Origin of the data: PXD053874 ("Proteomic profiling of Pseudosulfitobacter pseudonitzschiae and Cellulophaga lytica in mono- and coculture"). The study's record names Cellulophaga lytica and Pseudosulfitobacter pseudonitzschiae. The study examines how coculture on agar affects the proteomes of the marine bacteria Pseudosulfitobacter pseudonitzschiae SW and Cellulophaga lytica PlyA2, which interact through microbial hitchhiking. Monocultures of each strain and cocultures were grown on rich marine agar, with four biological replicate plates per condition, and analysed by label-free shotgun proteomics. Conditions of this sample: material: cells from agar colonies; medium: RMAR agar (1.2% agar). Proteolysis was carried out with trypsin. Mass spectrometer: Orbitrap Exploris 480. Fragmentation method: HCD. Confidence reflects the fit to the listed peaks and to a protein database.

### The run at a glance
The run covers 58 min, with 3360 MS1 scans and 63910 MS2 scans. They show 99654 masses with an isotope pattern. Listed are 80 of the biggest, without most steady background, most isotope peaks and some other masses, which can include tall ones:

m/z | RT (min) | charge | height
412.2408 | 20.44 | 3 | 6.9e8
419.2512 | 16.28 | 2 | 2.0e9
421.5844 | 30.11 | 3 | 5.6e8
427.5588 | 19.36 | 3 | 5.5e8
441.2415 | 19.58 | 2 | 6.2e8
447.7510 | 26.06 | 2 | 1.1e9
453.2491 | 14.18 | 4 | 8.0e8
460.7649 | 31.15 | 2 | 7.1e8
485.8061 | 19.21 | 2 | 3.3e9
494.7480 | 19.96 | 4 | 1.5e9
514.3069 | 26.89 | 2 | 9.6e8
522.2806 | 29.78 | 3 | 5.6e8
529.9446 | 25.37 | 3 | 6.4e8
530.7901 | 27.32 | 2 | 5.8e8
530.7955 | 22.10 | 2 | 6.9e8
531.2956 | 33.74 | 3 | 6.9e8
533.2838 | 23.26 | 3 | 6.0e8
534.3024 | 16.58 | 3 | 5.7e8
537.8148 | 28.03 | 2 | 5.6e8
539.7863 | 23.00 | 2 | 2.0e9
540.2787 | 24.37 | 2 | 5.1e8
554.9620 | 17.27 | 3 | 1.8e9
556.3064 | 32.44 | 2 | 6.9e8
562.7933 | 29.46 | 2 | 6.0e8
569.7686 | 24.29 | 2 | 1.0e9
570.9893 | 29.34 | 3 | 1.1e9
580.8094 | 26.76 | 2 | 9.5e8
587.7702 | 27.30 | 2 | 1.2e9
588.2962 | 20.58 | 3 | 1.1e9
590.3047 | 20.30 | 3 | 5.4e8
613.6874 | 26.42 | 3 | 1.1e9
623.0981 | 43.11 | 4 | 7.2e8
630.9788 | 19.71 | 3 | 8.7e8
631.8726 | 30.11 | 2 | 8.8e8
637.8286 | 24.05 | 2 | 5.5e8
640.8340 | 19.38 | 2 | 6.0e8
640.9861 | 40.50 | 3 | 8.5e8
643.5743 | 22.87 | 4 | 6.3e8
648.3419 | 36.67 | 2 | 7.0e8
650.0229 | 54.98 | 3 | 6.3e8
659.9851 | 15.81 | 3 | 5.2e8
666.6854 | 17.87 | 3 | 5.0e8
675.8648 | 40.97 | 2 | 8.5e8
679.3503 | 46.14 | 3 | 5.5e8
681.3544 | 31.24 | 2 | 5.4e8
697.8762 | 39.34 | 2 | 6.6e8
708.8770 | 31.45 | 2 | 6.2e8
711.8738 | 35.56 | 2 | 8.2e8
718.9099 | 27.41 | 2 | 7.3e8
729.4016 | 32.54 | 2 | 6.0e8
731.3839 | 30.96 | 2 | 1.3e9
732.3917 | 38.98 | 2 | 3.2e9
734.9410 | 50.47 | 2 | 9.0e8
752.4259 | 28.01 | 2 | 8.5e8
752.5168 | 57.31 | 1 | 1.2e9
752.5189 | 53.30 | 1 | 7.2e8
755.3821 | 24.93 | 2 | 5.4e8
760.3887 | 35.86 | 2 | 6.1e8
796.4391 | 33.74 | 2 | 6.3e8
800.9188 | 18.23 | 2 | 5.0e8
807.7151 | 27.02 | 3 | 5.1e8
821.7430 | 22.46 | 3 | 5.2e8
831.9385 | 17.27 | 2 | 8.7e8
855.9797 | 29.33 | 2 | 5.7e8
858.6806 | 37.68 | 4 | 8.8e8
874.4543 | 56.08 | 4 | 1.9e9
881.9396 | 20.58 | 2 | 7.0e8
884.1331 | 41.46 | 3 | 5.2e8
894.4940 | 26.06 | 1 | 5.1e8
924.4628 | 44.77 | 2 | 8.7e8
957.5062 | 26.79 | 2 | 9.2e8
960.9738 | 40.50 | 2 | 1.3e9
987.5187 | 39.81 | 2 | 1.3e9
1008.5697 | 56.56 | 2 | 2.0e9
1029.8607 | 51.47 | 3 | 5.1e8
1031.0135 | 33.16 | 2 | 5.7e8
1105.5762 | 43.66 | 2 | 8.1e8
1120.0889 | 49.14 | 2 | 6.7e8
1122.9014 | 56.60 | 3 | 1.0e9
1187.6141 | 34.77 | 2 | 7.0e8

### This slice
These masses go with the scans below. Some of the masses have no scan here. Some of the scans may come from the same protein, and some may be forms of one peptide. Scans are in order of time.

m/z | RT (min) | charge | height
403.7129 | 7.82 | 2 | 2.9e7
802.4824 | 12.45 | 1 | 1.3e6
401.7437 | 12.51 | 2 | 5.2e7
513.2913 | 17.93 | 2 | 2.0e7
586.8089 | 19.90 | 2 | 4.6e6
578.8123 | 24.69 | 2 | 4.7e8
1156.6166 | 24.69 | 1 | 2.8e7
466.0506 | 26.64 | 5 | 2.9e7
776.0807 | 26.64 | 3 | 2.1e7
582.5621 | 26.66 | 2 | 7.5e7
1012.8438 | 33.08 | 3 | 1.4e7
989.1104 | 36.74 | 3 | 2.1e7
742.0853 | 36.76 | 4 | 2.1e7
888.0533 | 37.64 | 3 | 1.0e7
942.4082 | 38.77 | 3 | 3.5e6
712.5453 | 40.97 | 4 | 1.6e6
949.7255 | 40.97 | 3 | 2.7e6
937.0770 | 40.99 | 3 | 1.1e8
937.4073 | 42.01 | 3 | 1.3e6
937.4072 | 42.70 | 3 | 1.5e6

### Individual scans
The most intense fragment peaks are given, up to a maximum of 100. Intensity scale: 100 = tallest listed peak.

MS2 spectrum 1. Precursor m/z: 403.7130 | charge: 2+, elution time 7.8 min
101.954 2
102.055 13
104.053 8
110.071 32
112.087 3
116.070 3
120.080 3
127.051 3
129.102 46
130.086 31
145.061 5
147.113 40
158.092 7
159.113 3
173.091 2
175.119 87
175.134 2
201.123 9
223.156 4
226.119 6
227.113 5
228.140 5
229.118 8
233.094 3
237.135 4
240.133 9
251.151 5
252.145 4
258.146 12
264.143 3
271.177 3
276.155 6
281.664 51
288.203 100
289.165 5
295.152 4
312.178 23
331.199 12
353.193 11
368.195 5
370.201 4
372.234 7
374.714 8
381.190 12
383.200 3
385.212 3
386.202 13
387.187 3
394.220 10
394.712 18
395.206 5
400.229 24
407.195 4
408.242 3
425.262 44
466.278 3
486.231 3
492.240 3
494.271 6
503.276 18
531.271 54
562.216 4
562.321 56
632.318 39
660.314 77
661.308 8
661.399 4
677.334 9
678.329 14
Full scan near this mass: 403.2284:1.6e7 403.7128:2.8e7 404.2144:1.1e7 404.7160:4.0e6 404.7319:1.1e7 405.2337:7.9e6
Ions assigned:
- b6, 660.314
- b5, 531.271
- y1-H2O, 129.102
- y1, 147.113
- a6, 632.318
- y1-NH3, 130.086
- b4, 400.229
- a5, 503.276
- immonium E, 102.055
- y2-H2O, 258.146
- immonium M, 104.053
- a4, 372.234
- y2, 276.155
- b2-NH3, 227.113
- y3, 407.195
- immonium R-NH3, 112.087
- b4-NH3, 383.200
Shortlist:
#1 SRGVMEK (prob. 0.40)
From: 4Fe-4S ferredoxin iron-sulfur binding domain-containing protein (Celly_1857, F0RCI3), if the peptide is right

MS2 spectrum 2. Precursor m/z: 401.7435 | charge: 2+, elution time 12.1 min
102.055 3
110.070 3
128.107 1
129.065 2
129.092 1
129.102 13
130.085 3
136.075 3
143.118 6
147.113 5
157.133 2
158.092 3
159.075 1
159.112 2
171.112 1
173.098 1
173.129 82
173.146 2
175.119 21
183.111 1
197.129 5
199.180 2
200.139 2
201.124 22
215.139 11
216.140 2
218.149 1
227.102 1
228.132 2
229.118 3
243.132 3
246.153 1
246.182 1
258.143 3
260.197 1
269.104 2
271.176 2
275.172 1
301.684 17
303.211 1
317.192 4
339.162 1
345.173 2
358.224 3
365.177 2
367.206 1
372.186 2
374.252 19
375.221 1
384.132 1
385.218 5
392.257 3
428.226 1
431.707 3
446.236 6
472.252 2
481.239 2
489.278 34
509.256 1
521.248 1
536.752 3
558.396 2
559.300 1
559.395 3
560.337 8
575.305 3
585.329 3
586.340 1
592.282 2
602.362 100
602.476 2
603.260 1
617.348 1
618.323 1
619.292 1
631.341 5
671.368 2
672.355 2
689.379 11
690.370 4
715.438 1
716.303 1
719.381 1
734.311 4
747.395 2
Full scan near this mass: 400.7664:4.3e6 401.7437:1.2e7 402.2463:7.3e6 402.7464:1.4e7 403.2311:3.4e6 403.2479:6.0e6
Ions assigned:
- y5, 602.362
- a2, 173.129
- y4, 489.278
- b2, 201.124
- y1, 175.119
- y3, 374.252
- y5++, 301.684
- y6++, 358.224
- y1-NH3, 158.092
- int. LD, 229.118
- int. AK, 200.139
- y4-NH3, 472.252
- b2-H2O, 183.111
- y2, 303.211
Shortlist:
#1 SILDAKR (prob. 0.99)
From: 4Fe-4S ferredoxin iron-sulfur binding domain-containing protein (Celly_1857, F0RCI3)

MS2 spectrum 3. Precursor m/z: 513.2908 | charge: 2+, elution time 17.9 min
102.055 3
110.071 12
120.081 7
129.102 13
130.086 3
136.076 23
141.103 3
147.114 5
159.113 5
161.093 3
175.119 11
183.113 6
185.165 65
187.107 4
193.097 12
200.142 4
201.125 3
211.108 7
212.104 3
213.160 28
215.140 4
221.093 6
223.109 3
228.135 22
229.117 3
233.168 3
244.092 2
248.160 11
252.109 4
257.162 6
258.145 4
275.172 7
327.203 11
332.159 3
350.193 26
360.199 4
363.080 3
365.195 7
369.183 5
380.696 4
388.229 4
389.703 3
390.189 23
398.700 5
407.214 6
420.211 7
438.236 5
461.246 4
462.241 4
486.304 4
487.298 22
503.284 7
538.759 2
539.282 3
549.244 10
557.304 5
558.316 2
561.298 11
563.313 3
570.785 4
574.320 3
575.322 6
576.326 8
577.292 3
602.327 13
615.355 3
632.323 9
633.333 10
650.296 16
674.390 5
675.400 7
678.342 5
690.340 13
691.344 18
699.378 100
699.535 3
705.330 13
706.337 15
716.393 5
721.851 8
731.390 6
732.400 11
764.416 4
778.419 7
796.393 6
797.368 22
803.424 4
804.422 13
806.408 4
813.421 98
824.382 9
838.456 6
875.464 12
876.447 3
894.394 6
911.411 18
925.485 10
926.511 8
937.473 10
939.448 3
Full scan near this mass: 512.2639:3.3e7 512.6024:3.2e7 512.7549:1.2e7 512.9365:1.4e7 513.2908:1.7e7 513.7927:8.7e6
Ions assigned:
- y6, 699.378
- y7, 813.421
- a2, 185.165
- b2, 213.160
- y6++, 350.193
- y4, 487.298
- int. IN, 228.135
- y5, 602.327
- y1, 175.119
- b3, 327.203
- y8, 926.511
- y7++, 407.214
- y2-NH3, 257.162
- y7-NH3, 796.393
- y7-NH3++, 398.700
- y3, 388.229
- b5, 539.282
- int. NP, 212.104
Shortlist:
#1 VINPDVNVR (prob. 0.99)
From: 4Fe-4S ferredoxin iron-sulfur binding domain-containing protein (Celly_1857, F0RCI3)

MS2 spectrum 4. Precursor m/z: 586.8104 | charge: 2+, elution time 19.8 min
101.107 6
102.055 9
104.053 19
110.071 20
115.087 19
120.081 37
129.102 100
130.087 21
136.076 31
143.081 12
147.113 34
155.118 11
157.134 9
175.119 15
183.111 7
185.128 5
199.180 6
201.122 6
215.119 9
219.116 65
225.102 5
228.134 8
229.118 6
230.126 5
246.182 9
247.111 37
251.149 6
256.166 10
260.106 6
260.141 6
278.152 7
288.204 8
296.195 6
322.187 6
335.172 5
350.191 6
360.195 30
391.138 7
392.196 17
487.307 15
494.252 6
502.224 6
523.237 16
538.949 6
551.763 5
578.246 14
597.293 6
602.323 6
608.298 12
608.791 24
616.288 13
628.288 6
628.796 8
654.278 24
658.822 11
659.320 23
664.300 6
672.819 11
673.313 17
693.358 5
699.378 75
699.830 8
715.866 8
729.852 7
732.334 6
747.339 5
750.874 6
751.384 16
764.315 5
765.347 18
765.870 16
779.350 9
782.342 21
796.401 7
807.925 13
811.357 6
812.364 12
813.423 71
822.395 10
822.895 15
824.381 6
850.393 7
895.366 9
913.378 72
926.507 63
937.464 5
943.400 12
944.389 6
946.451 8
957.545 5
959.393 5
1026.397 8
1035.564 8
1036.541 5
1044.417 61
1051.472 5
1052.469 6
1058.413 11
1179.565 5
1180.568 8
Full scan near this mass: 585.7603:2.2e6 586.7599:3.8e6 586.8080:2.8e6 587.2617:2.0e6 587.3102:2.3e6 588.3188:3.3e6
Compared with scan 3, this peptide measures about 147.04 Da heavier. Recurring here: that scan's y1, y5, y6, y6++, y7 and y8. Moved by the same mass: scan 3's b2 to 360.195 (b3 here).
Ions assigned:
- y6, 699.378
- y7, 813.423
- a2, 219.116
- y8, 926.507
- b2, 247.111
- b3, 360.195
- immonium M, 104.053
- y1, 175.119
- y7-NH3, 796.401
- b2-CH4SO, 183.111
- y5, 602.323
- b3-CH4SO, 296.195
- y6++, 350.191
Shortlist:
#1 M[+15.9949]VINPDVNVR (prob. 0.99)
From: 4Fe-4S ferredoxin iron-sulfur binding domain-containing protein (Celly_1857, F0RCI3)
Further peaks fit a co-eluting peptide: KMMQMMGGMK/2 at m/z 586.76, with y1 147.113, b2 260.141, y2 278.152, y3 335.172, y4 392.196, y5 523.237, y6 654.278, b8 895.366, y8 913.378, y9 1044.417

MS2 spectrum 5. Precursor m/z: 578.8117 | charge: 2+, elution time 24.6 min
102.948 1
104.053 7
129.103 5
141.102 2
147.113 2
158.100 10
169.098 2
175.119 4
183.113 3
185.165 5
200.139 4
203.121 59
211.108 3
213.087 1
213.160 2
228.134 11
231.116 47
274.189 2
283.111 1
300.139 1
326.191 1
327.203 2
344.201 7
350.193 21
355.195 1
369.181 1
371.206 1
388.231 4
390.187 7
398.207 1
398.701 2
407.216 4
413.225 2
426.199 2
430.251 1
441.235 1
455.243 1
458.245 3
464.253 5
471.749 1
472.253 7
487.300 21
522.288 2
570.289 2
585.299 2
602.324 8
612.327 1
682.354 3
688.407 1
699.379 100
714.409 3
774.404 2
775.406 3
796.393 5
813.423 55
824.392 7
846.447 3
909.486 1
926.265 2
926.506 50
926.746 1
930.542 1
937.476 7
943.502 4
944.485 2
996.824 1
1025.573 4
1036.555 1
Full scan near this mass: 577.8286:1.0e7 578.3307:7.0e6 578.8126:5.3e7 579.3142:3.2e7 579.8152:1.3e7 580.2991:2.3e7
Against scan 4, the neutral mass is about 16.00 Da lighter. Recurring here: scan 4's y1, y5, y6, y6++, y7 and y8. Shifted by that mass: scan 4's b2 to 231.116, b3 to 344.201.
Ions assigned:
- y6, 699.379
- a2, 203.121
- y7, 813.423
- y8, 926.506
- b2, 231.116
- y6++, 350.193
- y4, 487.300
- int. IN, 228.134
- y5, 602.324
- immonium M, 104.053
- b3, 344.201
- int. VI-CO, 185.165
- y7-NH3, 796.393
- int. IN-CO, 200.139
- y1, 175.119
- y9, 1025.573
- y7++, 407.216
- y3, 388.231
- y6-NH3, 682.354
- b4, 458.245
- int. VI, 213.160
- y7-NH3++, 398.701
- int. VIN, 327.203
- int. NPDV, 426.199
- y2, 274.189
- y5-NH3, 585.299
- y8-NH3, 909.486
- int. PD, 213.087
- a4, 430.251
- y3-NH3, 371.206
- y8-NH3++, 455.243
- b3-H2O, 326.191
- y7-H2O++, 398.207
Shortlist:
#1 MVINPDVNVR (prob. 0.99)
From: 4Fe-4S ferredoxin iron-sulfur binding domain-containing protein (Celly_1857, F0RCI3)

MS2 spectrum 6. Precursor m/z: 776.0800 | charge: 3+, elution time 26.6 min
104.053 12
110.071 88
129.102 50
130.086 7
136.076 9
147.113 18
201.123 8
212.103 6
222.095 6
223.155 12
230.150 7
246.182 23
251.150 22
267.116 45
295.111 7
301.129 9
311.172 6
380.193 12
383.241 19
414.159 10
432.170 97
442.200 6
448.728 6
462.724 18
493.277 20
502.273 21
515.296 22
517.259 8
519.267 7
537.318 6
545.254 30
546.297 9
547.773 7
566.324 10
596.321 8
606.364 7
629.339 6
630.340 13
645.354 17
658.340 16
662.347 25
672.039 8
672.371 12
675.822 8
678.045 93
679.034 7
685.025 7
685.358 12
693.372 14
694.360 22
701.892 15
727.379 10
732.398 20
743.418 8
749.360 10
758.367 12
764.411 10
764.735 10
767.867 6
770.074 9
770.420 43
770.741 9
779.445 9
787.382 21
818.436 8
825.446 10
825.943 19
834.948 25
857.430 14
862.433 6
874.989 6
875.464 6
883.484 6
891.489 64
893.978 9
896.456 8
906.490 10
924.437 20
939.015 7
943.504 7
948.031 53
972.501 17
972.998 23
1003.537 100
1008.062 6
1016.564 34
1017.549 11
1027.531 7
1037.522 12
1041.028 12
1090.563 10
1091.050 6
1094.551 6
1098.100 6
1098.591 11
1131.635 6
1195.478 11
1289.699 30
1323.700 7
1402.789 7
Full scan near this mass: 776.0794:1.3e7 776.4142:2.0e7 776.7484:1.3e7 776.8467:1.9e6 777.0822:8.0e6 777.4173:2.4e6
Ions assigned:
- y8, 1003.537
- b3, 432.170
- y17+++, 678.045
- immonium H, 110.071
- y15++, 891.489
- y16++, 948.031
- y1-H2O, 129.102
- a2, 267.116
- y13++, 770.420
- y17++, 1016.564
- b4, 545.254
- y11, 1289.699
- y14++, 834.948
- b11++, 662.347
- y2, 246.182
- b16++ isotope, 972.998
- int. HL, 251.150
- b6, 787.382
- y8++, 502.273
- b7, 924.437
- int. HLLE, 493.277
- y18+++, 732.398
- y14-H2O++, 825.943
- y3, 383.241
- b7++, 462.724
- y1, 147.113
- b16++, 972.501
- y11++, 645.354
- b5, 658.340
- y12++, 701.892
- y5, 693.372
- a5, 630.340
- int. HL-CO, 223.155
- b8, 1037.522
- b17++, 1041.028
- int. LEH, 380.193
- int. PNVFYH, 758.367
- immonium M, 104.053
- b3-H2O, 414.159
- y7, 906.490
- y9++, 566.324
- b18++, 1090.563
- y4, 546.297
- int. YH, 301.129
- immonium Y, 136.076
- precursor-H2O+++, 770.074
- a4, 517.259
- b2, 295.111
- b11, 1323.700
- y1-NH3, 130.086
- y12, 1402.789
- b9++, 547.773
- int. TK, 230.150
- b8++, 519.267
- y18++, 1098.100
- int. PNV, 311.172
- y9, 1131.635
- b9, 1094.551
- int. PN, 212.103
Shortlist:
#1 MYHLLEHIGTKPNVFYHVK (prob. 0.99)
From: 4Fe-4S ferredoxin iron-sulfur binding domain-containing protein (Celly_1857, F0RCI3)

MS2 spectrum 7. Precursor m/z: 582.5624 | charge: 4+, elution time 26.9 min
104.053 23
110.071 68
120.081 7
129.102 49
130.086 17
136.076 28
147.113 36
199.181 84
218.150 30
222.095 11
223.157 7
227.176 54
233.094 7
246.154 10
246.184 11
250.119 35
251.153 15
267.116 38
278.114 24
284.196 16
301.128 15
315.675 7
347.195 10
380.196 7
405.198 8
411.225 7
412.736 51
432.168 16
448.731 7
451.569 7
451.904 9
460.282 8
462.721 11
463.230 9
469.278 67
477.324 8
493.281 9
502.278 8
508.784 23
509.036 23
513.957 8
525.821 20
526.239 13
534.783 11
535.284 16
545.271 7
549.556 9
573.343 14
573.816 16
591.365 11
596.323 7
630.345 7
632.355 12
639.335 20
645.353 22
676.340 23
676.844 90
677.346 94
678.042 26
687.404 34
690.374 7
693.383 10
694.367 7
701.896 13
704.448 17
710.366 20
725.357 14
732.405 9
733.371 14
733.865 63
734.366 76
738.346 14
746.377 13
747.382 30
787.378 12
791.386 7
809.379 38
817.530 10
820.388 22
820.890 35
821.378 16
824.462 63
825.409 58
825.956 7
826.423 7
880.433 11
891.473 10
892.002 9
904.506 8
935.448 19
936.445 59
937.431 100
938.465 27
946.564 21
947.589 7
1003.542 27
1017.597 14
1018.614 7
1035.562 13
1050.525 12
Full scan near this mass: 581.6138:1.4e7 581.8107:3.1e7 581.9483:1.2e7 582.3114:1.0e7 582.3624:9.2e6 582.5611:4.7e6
Ions assigned:
- y5-NH3 isotope, 677.346
- immonium H, 110.071
- y1-H2O, 129.102
- a2, 267.116
- y1, 147.113
- immonium Y, 136.076
- y8, 1003.542
- y17+++, 678.042
- y17++++ isotope, 509.036
- y5-NH3, 676.340
- immonium M, 104.053
- y17++++, 508.784
- y11++, 645.353
- y1-NH3, 130.086
- b3, 432.168
- y12++, 701.896
- y16+++, 632.355
- b6, 787.378
- b7++, 462.721
- y2, 246.184
- y15++, 891.473
- y5, 693.383
- y5++, 347.195
- y18+++, 732.405
- int. HLLE, 493.281
- y8++, 502.278
- y13+++, 513.957
- immonium F, 120.081
- y14-NH3++, 826.423
- int. LEH, 380.196
- y14-H2O++, 825.956
Shortlist:
#1 MYHLLEHIGTKPNVFYHVK with an M+1 precursor (prob. 0.99)
From: 4Fe-4S ferredoxin iron-sulfur binding domain-containing protein (Celly_1857, F0RCI3)

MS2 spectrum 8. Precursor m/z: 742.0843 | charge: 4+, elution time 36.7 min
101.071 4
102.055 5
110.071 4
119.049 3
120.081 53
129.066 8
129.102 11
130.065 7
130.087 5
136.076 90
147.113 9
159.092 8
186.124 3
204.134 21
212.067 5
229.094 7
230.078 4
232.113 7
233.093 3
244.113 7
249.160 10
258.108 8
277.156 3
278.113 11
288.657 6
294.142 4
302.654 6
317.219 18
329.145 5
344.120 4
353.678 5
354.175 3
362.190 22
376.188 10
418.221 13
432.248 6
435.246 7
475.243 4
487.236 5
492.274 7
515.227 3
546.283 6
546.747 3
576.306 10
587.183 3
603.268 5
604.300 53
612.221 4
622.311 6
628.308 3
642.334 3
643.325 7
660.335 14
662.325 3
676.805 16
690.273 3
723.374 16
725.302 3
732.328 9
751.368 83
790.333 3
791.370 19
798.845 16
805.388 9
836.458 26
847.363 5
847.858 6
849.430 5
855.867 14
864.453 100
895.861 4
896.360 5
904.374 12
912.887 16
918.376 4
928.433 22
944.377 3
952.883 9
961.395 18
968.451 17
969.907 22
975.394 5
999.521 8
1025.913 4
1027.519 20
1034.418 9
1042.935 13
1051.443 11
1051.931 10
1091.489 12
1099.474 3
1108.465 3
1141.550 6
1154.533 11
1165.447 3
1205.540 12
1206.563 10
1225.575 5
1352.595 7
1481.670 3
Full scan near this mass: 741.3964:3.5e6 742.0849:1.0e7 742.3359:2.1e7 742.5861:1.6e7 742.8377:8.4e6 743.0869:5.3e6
Ions assigned:
- b6, 864.453
- immonium Y, 136.076
- b5, 751.368
- b4, 604.300
- immonium F, 120.081
- a6, 836.458
- y8, 928.433
- y16++, 969.907
- y2, 204.134
- b7, 1027.519
- y7, 791.370
- y3, 317.219
- y16-NH3++, 961.395
- y15++, 912.887
- a5, 723.374
- y11++, 676.805
- y13++, 798.845
- y14++, 855.867
- y6, 660.335
- y17-NH3++, 1042.935
- b3, 418.221
- y15-NH3++, 904.374
- y9, 1091.489
- y10, 1205.540
- y17++, 1051.443
- y1-H2O, 129.102
- int. YN, 278.113
- b5++, 376.188
- int. LY-CO, 249.160
- a4, 576.306
- y1, 147.113
- y12-H2O++, 732.328
- a7, 999.521
- immonium W, 159.092
- y11, 1352.595
- int. NN, 229.094
- y4, 432.248
- b8, 1141.550
- y5, 546.283
- b4++, 302.654
- y14-NH3++ isotope, 847.858
- immonium E, 102.055
- y1-NH3, 130.087
- y14-NH3++, 847.363
- y10++, 603.268
- b4-NH3++, 294.142
- immonium H, 110.071
- int. NND, 344.120
- int. ND, 230.078
- y18-NH3++, 1099.474
- y2-H2O, 186.124
- y12, 1481.670
- int. LY, 277.156
- y13-NH3++, 790.333
- b9++, 628.308
Shortlist:
#1 RFNWFLYNNNDEFNYHMNNDLGK (prob. 0.99)
From: 4Fe-4S ferredoxin iron-sulfur binding domain-containing protein (Celly_1857, F0RCI3)

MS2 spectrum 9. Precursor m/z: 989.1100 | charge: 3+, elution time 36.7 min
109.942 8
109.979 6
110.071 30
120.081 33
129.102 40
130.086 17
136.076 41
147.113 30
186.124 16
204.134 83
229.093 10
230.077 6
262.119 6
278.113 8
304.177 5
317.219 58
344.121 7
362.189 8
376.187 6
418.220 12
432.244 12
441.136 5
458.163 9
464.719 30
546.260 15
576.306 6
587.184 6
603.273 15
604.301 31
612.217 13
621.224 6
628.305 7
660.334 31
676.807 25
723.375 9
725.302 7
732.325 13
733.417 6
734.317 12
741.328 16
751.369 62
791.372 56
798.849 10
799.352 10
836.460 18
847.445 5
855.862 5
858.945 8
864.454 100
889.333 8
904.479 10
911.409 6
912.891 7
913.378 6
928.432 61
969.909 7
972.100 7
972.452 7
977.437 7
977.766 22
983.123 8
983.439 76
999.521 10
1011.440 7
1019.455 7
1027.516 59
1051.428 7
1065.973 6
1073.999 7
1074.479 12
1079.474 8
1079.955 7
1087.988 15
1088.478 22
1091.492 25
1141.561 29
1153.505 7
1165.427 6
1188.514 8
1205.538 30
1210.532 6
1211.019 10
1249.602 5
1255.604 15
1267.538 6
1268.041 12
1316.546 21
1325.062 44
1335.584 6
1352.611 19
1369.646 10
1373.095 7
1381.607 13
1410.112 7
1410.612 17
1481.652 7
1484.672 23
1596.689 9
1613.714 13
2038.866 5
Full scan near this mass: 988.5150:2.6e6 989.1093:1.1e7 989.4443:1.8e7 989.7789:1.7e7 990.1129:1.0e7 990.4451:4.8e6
The same neutral mass as scan 8, at another charge and at about the same time. The peaks in common include scan 8's y11, y11++, y12, y13++, y14++, y15++, y16++ and y17++.
Ions assigned:
- b6, 864.454
- y2, 204.134
- precursor-NH3+++, 983.439
- b5, 751.369
- y8, 928.432
- b7, 1027.516
- y3, 317.219
- y7, 791.372
- b20++, 1325.062
- immonium Y, 136.076
- y1-H2O, 129.102
- immonium F, 120.081
- b4, 604.301
- y6, 660.334
- y8++, 464.719
- y10, 1205.538
- y1, 147.113
- immonium H, 110.071
- b8, 1141.561
- y11++, 676.807
- y9, 1091.492
- b11, 1484.672
- b20-NH3++, 1316.546
- y11, 1352.611
- a6, 836.460
- b22++ isotope, 1410.612
- y1-NH3, 130.086
- y2-H2O, 186.124
- y12++, 741.328
- b16++, 1087.988
- y10++, 603.273
- b9, 1255.604
- b21++, 1381.607
- b12, 1613.714
- y12-H2O++, 732.325
- b3, 418.220
- y4, 432.244
- y9-NH3, 1074.479
- b19++ isotope, 1268.041
- y13++ isotope, 799.352
- int. NN, 229.093
- y13++, 798.849
- a7, 999.521
- b10, 1369.646
- a5, 723.375
- y13, 1596.689
- int. NNND, 458.163
- y10-NH3, 1188.514
- int. YN, 278.113
- b16-NH3++, 1079.474
- y15++, 912.891
- int. NND, 344.121
- b17++, 1153.505
- y12, 1481.652
- y16++, 969.909
- b9++, 628.305
- b21-NH3++, 1373.095
- b22++, 1410.112
- b15++, 1019.455
- y17++, 1051.428
- a4, 576.306
- b5++, 376.187
- y11-NH3, 1335.584
- y8-NH3, 911.409
- int. FN, 262.119
- int. ND, 230.077
- b19++, 1267.538
- b18++, 1210.532
- b2, 304.177
- y14++, 855.862
Shortlist:
#1 RFNWFLYNNNDEFNYHMNNDLGK (prob. 0.99)
From: 4Fe-4S ferredoxin iron-sulfur binding domain-containing protein (Celly_1857, F0RCI3)

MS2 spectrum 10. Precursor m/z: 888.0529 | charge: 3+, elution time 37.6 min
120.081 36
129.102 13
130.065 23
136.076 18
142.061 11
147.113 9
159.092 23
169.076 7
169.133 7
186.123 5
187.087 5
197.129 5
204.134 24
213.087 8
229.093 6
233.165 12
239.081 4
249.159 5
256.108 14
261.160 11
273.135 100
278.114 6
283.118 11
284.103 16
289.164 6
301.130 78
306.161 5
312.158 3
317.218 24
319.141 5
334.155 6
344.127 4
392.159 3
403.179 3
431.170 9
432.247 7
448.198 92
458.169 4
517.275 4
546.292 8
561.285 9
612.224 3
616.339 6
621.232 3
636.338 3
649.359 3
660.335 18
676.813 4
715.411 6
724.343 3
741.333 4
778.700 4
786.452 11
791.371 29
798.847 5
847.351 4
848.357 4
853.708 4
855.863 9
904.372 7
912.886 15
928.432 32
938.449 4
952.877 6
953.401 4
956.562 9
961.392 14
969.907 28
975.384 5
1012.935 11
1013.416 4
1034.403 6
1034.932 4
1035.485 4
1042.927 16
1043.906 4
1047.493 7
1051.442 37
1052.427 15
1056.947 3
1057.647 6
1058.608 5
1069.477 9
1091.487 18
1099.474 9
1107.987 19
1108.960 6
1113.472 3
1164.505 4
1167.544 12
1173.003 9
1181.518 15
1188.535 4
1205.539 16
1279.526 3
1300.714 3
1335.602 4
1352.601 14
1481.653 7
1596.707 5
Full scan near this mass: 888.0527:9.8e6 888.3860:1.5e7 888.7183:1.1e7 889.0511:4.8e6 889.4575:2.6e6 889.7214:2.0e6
Compared with scan 8, the neutral mass is about 303.17 Da lighter. Shared peaks include scan 8's y11, y11++, y12, y13++, y14++, y15++, y16++ and y17++. Moved by the same mass: that scan's b4 to 301.130 (b2 here), b5 to 448.198 (b3 here), b6 to 561.285 (b4 here), b7 to 724.343 (b5 here).
Ions assigned:
- a2, 273.135
- b3, 448.198
- b2, 301.130
- y17++, 1051.442
- immonium F, 120.081
- y8, 928.432
- y7, 791.371
- y16++, 969.907
- y3, 317.218
- y2, 204.134
- immonium W, 159.092
- y18++, 1107.987
- y9, 1091.487
- immonium Y, 136.076
- y6, 660.335
- y17-NH3++, 1042.927
- b2-NH3, 284.103
- y10, 1205.539
- b9, 1181.518
- y15++, 912.886
- y16-NH3++, 961.392
- y11, 1352.601
- y1-H2O, 129.102
- int. FL-CO, 233.165
- int. FL, 261.160
- b2-H2O, 283.118
- y18-NH3++, 1099.474
- b3-NH3, 431.170
- y14++, 855.863
- b4, 561.285
- y19-NH3++, 1173.003
- y1, 147.113
- y5, 546.292
- y12, 1481.653
- y15-NH3++, 904.372
- y4, 432.247
- int. WF, 334.155
- int. NN, 229.093
- int. YN, 278.114
- y2-H2O, 186.123
- int. WF-CO, 306.161
- y13++, 798.847
- y12++, 741.333
- y11++, 676.813
- y14-NH3++, 847.351
- y11-NH3, 1335.602
- int. YNN, 392.159
- b5, 724.343
Shortlist:
#1 NWFLYNNNDEFNYHMNNDLGK (prob. 0.99)
From: 4Fe-4S ferredoxin iron-sulfur binding domain-containing protein (Celly_1857, F0RCI3)

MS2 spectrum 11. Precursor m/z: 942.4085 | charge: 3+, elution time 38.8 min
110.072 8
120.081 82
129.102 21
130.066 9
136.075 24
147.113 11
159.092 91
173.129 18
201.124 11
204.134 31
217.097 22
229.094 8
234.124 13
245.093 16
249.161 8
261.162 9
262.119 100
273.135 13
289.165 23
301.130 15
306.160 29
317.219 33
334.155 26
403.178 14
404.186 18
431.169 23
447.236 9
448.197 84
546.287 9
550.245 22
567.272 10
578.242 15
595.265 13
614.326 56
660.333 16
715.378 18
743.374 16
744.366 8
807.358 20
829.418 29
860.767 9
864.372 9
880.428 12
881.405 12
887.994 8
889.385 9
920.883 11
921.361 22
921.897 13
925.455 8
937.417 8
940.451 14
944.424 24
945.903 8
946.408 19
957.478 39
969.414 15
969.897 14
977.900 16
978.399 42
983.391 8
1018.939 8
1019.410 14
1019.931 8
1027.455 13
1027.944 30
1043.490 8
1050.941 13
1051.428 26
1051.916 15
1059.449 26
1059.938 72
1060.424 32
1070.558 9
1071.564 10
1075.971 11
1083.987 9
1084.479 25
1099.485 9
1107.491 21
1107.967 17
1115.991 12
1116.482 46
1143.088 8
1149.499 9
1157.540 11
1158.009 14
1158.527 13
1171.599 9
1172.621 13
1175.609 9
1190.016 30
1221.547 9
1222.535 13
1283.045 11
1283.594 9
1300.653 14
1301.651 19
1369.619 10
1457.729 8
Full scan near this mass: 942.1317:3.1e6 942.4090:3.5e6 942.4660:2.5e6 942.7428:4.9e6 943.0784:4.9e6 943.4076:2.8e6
Compared with scan 8, this peptide measures about 140.10 Da lighter. The peaks in common include that scan's y1, y2, y3, y5 and y6.
Ions assigned:
- b2, 262.119
- immonium W, 159.092
- b3, 448.197
- immonium F, 120.081
- y3, 317.219
- y2, 204.134
- y17++, 1059.449
- y8, 944.424
- immonium Y, 136.075
- b3-NH3, 431.169
- y1-H2O, 129.102
- y9, 1107.491
- y7, 807.358
- y7++, 404.186
- y6, 660.333
- y16++, 977.900
- b2-NH3, 245.093
- b4-NH3, 578.242
- b4, 595.265
- a2, 234.124
- y18++, 1115.991
- y8-CH4SO, 880.428
- y10-CH4SO, 1157.540
- y15++, 920.883
- y1, 147.113
- a4, 567.272
- y5, 546.287
- b8, 1099.485
- int. WFL, 447.236
- y10, 1221.547
- immonium H, 110.072
- y16-CH4SO++, 945.903
- y9-CH4SO, 1043.490
Shortlist:
#1 FNWFLYNNNDEFNYHM[+15.9949]NNDLGK (prob. 0.99)
From: 4Fe-4S ferredoxin iron-sulfur binding domain-containing protein (Celly_1857, F0RCI3)
Further peaks fit a co-eluting peptide: SLNTSGYDFIAAQGVETIQNTPIDNR/3 at m/z 942.13, with b2 201.124, y5 614.326, y6 715.378, y7 829.418, y8 957.478, y9 1070.558, y10 1171.599, y11 1300.653

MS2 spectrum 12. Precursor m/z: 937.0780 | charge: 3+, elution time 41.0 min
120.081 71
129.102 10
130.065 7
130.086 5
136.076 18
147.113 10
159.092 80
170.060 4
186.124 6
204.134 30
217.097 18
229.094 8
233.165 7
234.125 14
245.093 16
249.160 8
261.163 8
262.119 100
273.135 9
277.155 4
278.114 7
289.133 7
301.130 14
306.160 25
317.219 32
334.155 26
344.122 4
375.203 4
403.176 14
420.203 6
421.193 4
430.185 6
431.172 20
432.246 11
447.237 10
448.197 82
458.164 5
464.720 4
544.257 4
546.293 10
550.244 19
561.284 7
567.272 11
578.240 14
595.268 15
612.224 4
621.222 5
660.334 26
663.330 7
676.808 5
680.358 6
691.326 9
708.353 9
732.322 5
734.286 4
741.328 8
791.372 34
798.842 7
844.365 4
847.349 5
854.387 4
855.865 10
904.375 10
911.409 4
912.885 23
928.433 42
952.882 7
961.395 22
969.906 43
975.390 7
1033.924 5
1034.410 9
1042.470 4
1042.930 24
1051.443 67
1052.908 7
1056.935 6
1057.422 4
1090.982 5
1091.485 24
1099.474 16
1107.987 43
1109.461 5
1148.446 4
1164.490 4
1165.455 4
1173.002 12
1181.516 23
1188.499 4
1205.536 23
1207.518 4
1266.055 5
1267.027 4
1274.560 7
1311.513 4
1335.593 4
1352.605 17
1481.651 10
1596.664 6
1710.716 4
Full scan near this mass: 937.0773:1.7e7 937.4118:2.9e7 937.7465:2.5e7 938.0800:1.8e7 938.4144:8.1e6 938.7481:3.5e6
Against scan 11, this peptide measures about 15.99 Da lighter. The peaks in common include scan 11's b2, b3, b4, y1, y2, y3, y5 and y6. Moved by the same mass, divided by the ion's charge: scan 11's y7 to 791.372, y8 to 928.433, y10 to 1205.536, y15++ to 912.885, y16++ to 969.906.
Ions assigned:
- b2, 262.119
- b3, 448.197
- immonium W, 159.092
- immonium F, 120.081
- y17++, 1051.443
- y16++, 969.906
- y18++, 1107.987
- y8, 928.433
- y7, 791.372
- y3, 317.219
- y2, 204.134
- int. WF, 334.155
- y6, 660.334
- int. WF-CO, 306.160
- y17-NH3++, 1042.930
- y10, 1205.536
- y19++, 1181.516
- y15++, 912.885
- y16-NH3++, 961.395
- b3-NH3, 431.172
- immonium Y, 136.076
- y11, 1352.605
- y18-NH3++, 1099.474
- b2-NH3, 245.093
- b4, 595.268
- int. NW, 301.130
- b4-NH3, 578.240
- a2, 234.125
- y19-NH3++, 1173.002
- y4, 432.246
- a4, 567.272
- y1-H2O, 129.102
- y12, 1481.651
- y15-NH3++, 904.375
- y14++, 855.865
- int. WFL, 447.237
- y1, 147.113
- y5, 546.293
- b5-NH3, 691.326
- int. NW-CO, 273.135
- b5, 708.353
- int. NN, 229.094
- int. LY-CO, 249.160
- y12++, 741.328
- int. NWFL, 561.284
- int. YN, 278.114
- y13++, 798.842
- y20++, 1274.560
- a3, 420.203
- a5, 680.358
- y2-H2O, 186.124
- y13, 1596.664
- b3-H2O, 430.185
- y11++, 676.808
- int. NNND, 458.164
- y14-NH3++, 847.349
- y1-NH3, 130.086
- y12-H2O++, 732.322
- int. LY, 277.155
- y8++, 464.720
- y8-NH3, 911.409
- y14, 1710.716
- b6-NH3, 854.387
- int. NND, 344.122
Shortlist:
#1 FNWFLYNNNDEFNYHMNNDLGK (prob. 0.99)
From: 4Fe-4S ferredoxin iron-sulfur binding domain-containing protein (Celly_1857, F0RCI3)

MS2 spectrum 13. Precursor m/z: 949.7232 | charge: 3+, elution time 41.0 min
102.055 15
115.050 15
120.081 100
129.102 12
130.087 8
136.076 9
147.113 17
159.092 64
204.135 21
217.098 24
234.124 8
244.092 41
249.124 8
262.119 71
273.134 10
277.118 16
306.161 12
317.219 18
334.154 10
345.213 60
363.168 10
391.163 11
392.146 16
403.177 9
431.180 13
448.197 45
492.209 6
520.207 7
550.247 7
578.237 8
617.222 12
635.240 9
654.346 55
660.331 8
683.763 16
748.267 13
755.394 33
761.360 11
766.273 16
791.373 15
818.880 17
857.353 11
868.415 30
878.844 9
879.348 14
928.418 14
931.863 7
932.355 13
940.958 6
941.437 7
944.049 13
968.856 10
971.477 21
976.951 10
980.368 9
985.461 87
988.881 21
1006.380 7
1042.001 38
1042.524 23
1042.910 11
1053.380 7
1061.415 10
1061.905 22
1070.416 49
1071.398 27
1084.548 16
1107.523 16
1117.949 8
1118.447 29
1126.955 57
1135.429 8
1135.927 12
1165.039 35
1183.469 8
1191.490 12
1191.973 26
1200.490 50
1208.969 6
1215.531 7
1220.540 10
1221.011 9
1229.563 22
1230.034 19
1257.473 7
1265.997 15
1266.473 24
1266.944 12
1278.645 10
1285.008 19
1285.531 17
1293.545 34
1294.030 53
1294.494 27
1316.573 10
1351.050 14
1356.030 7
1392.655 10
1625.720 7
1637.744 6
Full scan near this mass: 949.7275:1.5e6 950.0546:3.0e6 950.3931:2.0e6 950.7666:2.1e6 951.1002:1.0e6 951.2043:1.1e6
Against scan 12, the neutral mass is about 37.94 Da heavier. Shared peaks include scan 12's b2, b3, y1, y2, y3, y6 and y7. Shifted by that mass, divided by the ion's charge: that scan's y15++ to 931.863, y16++ to 988.881, y17++ to 1070.416, y18++ to 1126.955, y19++ to 1200.490.
Ions assigned:
- immonium F, 120.081
- b7, 985.461
- b2, 262.119
- immonium W, 159.092
- y18++, 1126.955
- y19++, 1200.490
- y17++, 1070.416
- b3, 448.197
- y20++, 1293.545
- y18-NH3++, 1118.447
- y19-NH3++, 1191.973
- y17-NH3++, 1061.905
- y2, 204.135
- y16++, 988.881
- y20-NH3++, 1285.008
- y3, 317.219
- y1, 147.113
- y7, 791.373
- precursor-NH3+++, 944.049
- int. WF-CO, 306.161
- y1-H2O, 129.102
- y19-H2O++, 1191.490
- y17-H2O++, 1061.415
- int. WF, 334.154
- immonium Y, 136.076
- y16-NH3++, 980.368
- y18-H2O++, 1117.949
- y6, 660.331
- b4-NH3, 578.237
- a2, 234.124
- y1-NH3, 130.087
- y15++, 931.863
- b19-NH3++, 1257.473
Shortlist:
#1 FNWFLYNNNDEFNYHMNNDLGK, carrying a calcium ion in place of two protons (+37.947 Da) at an undetermined site (prob. 0.90)
From: 4Fe-4S ferredoxin iron-sulfur binding domain-containing protein (Celly_1857, F0RCI3)

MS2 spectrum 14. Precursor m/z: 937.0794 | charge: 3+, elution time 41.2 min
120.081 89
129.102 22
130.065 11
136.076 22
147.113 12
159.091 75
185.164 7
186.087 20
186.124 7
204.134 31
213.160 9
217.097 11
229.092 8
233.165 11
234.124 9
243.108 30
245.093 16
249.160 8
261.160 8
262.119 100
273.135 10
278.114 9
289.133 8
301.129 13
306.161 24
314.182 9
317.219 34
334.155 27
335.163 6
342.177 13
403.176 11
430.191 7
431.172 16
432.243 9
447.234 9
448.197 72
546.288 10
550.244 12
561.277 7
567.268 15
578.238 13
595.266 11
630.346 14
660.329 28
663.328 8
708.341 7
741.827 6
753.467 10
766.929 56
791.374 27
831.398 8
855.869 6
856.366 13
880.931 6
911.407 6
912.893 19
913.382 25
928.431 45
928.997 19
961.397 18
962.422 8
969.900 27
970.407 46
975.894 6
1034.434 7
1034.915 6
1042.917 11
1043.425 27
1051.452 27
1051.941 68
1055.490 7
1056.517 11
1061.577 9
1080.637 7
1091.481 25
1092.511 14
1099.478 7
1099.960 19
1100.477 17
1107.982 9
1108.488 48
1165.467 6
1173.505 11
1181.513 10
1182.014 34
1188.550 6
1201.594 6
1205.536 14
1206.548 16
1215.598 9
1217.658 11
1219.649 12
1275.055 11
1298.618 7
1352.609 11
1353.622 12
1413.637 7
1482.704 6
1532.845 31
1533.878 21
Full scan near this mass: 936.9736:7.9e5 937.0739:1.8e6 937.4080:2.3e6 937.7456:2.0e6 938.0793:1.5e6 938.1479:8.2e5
Same precursor as scan 12 and at about the same time. Shared peaks include scan 12's y10, y11, y14++, y15++, y16++, y17++, y18++ and y19++.
Ions assigned:
- b2, 262.119
- immonium F, 120.081
- immonium W, 159.091
- b3, 448.197
- y16++ isotope, 970.407
- y8, 928.431
- y3, 317.219
- y2, 204.134
- y6, 660.329
- y17++, 1051.452
- y7, 791.374
- int. WF, 334.155
- y16++, 969.900
- y9, 1091.481
- int. WF-CO, 306.161
- immonium Y, 136.076
- y1-H2O, 129.102
- y15++, 912.893
- y16-NH3++, 961.397
- b3-NH3, 431.172
- b2-NH3, 245.093
- y10 isotope, 1206.548
- a4, 567.268
- y10, 1205.536
- b4-NH3, 578.238
- int. NW, 301.129
- y1, 147.113
- y11 isotope, 1353.622
- int. FL-CO, 233.165
- b4, 595.266
- y17-NH3++, 1042.917
- y11, 1352.609
- int. NW-CO, 273.135
- y5, 546.288
- y19++, 1181.513
- y18++, 1107.982
- y4, 432.243
- a2, 234.124
- int. YN, 278.114
- int. NN, 229.092
- int. FL, 261.160
- b3-H2O, 430.191
- y2-H2O, 186.124
- b5, 708.341
- y8-NH3, 911.407
- y14++, 855.869
Shortlist:
#1 FNWFLYNNNDEFNYHMNNDLGK (prob. 0.99)
From: 4Fe-4S ferredoxin iron-sulfur binding domain-containing protein (Celly_1857, F0RCI3)

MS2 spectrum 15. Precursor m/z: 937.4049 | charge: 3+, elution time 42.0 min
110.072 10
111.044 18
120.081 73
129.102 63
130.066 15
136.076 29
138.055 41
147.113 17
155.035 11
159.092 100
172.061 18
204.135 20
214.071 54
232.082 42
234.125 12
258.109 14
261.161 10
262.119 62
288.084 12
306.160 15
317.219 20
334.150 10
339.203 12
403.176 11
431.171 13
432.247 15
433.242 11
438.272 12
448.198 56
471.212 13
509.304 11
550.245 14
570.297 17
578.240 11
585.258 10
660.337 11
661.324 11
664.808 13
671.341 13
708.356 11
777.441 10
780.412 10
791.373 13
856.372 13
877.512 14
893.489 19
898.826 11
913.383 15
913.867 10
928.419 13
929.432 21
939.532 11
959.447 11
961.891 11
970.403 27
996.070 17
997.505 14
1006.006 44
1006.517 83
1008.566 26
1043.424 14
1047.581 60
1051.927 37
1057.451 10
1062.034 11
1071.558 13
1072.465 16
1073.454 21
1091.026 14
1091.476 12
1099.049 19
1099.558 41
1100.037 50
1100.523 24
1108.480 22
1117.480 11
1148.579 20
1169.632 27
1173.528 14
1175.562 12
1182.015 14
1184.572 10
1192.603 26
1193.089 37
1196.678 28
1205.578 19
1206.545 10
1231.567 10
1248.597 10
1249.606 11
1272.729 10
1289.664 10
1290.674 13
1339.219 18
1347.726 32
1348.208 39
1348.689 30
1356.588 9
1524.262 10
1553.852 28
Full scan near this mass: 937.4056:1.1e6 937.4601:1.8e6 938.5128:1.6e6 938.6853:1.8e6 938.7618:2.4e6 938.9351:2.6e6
Relative to scan 14, this peptide measures about 0.98 Da heavier. Shared peaks include that scan's y1, y2, y3, y4, y6, y7, y8 and y9. Moved by the same mass, divided by the ion's charge: that scan's y15++ to 913.383, y16++ to 970.403, y17++ to 1051.927, y18++ to 1108.480, y19++ to 1182.015.
Ions assigned:
- immonium W, 159.092
- immonium F, 120.081
- y1-H2O, 129.102
- b2, 262.119
- b3, 448.198
- y17++, 1051.927
- immonium Y, 136.076
- y16++, 970.403
- y18++, 1108.480
- y2, 204.135
- y3, 317.219
- y1, 147.113
- y4, 432.247
- y15++, 913.383
- y19++, 1182.015
- y17-NH3++, 1043.424
- y7, 791.373
- y8, 928.419
- b3-NH3, 431.171
- a2, 234.125
- y9, 1091.476
- y16-NH3++, 961.891
- y6, 660.337
- b4-NH3, 578.240
- b5, 708.356
- immonium H, 110.072
- y10, 1206.545
Shortlist:
#1 FNWFLYNNNDEFN[+0.9840]YHMNNDLGK (prob. 0.60)
#2 FNWFLYNNN[+0.9840]DEFNYHMNNDLGK (prob. 0.20)
#3 FNWFLYNN[+0.9840]NDEFNYHMNNDLGK (prob. 0.10)
The peaks do not settle the modification site.
From: 4Fe-4S ferredoxin iron-sulfur binding domain-containing protein (Celly_1857, F0RCI3)

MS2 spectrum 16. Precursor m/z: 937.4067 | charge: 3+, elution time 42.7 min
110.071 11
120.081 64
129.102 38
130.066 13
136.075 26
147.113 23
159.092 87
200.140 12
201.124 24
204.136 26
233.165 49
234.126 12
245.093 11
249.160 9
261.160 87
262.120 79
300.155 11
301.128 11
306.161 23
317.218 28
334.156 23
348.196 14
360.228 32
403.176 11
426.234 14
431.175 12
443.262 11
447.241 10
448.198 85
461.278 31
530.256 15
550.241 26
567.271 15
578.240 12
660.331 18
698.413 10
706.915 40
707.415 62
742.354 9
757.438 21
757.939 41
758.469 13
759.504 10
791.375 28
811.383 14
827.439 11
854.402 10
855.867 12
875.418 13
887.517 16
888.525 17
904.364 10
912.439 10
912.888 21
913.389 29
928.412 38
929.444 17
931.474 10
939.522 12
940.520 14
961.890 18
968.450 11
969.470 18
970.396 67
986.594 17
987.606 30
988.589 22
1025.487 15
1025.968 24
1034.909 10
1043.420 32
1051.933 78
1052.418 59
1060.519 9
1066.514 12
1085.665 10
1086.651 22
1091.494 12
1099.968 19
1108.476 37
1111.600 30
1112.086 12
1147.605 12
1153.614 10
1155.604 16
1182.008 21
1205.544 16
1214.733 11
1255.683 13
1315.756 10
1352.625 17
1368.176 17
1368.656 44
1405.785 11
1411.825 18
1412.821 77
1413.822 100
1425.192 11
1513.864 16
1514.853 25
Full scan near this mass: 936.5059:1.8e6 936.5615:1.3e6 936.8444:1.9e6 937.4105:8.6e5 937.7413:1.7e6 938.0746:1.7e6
Relative to scan 14, this peptide measures about 0.98 Da heavier. Shared peaks include that scan's y3, y6, y7, y9, y10, y11, y14++ and y15++. Moved by the same mass, divided by the ion's charge: scan 14's y16++ to 970.396, y17++ to 1051.933, y18++ to 1108.476, y19++ to 1182.008.
Ions assigned:
- immonium W, 159.092
- b3, 448.198
- b2, 262.120
- y17++, 1051.933
- y16++, 970.396
- immonium F, 120.081
- y1-H2O, 129.102
- y18++, 1108.476
- y17-NH3++, 1043.420
- y15++ isotope, 913.389
- y3, 317.218
- y7, 791.375
- immonium Y, 136.075
- y2, 204.136
- y1, 147.113
- y19++, 1182.008
- y15++, 912.888
- y18-NH3++, 1099.968
- y6, 660.331
- y16-NH3++, 961.890
- y11, 1352.625
- y10, 1205.544
- b4-NH3, 578.240
- y14++, 855.867
- b3-NH3, 431.175
- a2, 234.126
- y9, 1091.494
- b2-NH3, 245.093
- immonium H, 110.071
- y15-NH3++, 904.364
- int. WFL, 447.241
- b6-NH3, 854.402
Shortlist:
#1 FNWFLYN[+0.9840]NNDEFNYHMNNDLGK (prob. 0.65)
#2 FNWFLYNN[+0.9840]NDEFNYHMNNDLGK (prob. 0.30)
The peaks do not settle the modification site.
From: 4Fe-4S ferredoxin iron-sulfur binding domain-containing protein (Celly_1857, F0RCI3)

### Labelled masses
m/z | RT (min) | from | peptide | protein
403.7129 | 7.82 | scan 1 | SRGVMEK (only a guess) | 4Fe-4S ferredoxin iron-sulfur binding domain-containing protein (F0RCI3), if the peptide is right
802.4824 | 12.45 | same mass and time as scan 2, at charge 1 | SILDAKR | 4Fe-4S ferredoxin iron-sulfur binding domain-containing protein (F0RCI3)
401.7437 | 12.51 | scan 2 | SILDAKR | 4Fe-4S ferredoxin iron-sulfur binding domain-containing protein (F0RCI3)
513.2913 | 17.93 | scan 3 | VINPDVNVR | 4Fe-4S ferredoxin iron-sulfur binding domain-containing protein (F0RCI3)
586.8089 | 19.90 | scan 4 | M[+15.9949]VINPDVNVR | 4Fe-4S ferredoxin iron-sulfur binding domain-containing protein (F0RCI3)
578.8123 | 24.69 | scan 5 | MVINPDVNVR | 4Fe-4S ferredoxin iron-sulfur binding domain-containing protein (F0RCI3)
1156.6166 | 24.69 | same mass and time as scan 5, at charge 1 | MVINPDVNVR | 4Fe-4S ferredoxin iron-sulfur binding domain-containing protein (F0RCI3)
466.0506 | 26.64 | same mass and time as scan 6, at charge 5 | MYHLLEHIGTKPNVFYHVK | 4Fe-4S ferredoxin iron-sulfur binding domain-containing protein (F0RCI3)
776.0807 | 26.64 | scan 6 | MYHLLEHIGTKPNVFYHVK | 4Fe-4S ferredoxin iron-sulfur binding domain-containing protein (F0RCI3)
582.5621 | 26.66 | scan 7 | MYHLLEHIGTKPNVFYHVK with an M+1 precursor | 4Fe-4S ferredoxin iron-sulfur binding domain-containing protein (F0RCI3)
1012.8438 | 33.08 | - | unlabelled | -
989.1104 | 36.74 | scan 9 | RFNWFLYNNNDEFNYHMNNDLGK | 4Fe-4S ferredoxin iron-sulfur binding domain-containing protein (F0RCI3)
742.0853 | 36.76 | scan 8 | RFNWFLYNNNDEFNYHMNNDLGK | 4Fe-4S ferredoxin iron-sulfur binding domain-containing protein (F0RCI3)
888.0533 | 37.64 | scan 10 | NWFLYNNNDEFNYHMNNDLGK | 4Fe-4S ferredoxin iron-sulfur binding domain-containing protein (F0RCI3)
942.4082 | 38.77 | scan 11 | FNWFLYNNNDEFNYHM[+15.9949]NNDLGK | 4Fe-4S ferredoxin iron-sulfur binding domain-containing protein (F0RCI3)
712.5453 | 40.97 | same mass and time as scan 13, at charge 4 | FNWFLYNNNDEFNYHMNNDLGK, carrying a calcium ion in place of two protons (+37.947 Da) at an undetermined site | 4Fe-4S ferredoxin iron-sulfur binding domain-containing protein (F0RCI3)
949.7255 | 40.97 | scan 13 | FNWFLYNNNDEFNYHMNNDLGK with a calcium ion in place of two protons (+37.947 Da); the site is not settled | 4Fe-4S ferredoxin iron-sulfur binding domain-containing protein (F0RCI3)
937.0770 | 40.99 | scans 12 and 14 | FNWFLYNNNDEFNYHMNNDLGK | 4Fe-4S ferredoxin iron-sulfur binding domain-containing protein (F0RCI3)
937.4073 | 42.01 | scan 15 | FNWFLYNNNDEFN[+0.9840]YHMNNDLGK (site uncertain) | 4Fe-4S ferredoxin iron-sulfur binding domain-containing protein (F0RCI3)
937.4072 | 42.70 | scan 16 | FNWFLYN[+0.9840]NNDEFNYHMNNDLGK (site uncertain) | 4Fe-4S ferredoxin iron-sulfur binding domain-containing protein (F0RCI3)

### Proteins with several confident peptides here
- Scans 2, 3, 4, 5, 6, 7, 8, 9, 10, 11, 12, 13, 14, 15 and 16: 7 peptides of 4Fe-4S ferredoxin iron-sulfur binding domain-containing protein (Celly_1857, F0RCI3). These scans cover residues 916-948, 966-972 and 1016-1034 of its 1041 residues. Scan 1 may belong here too.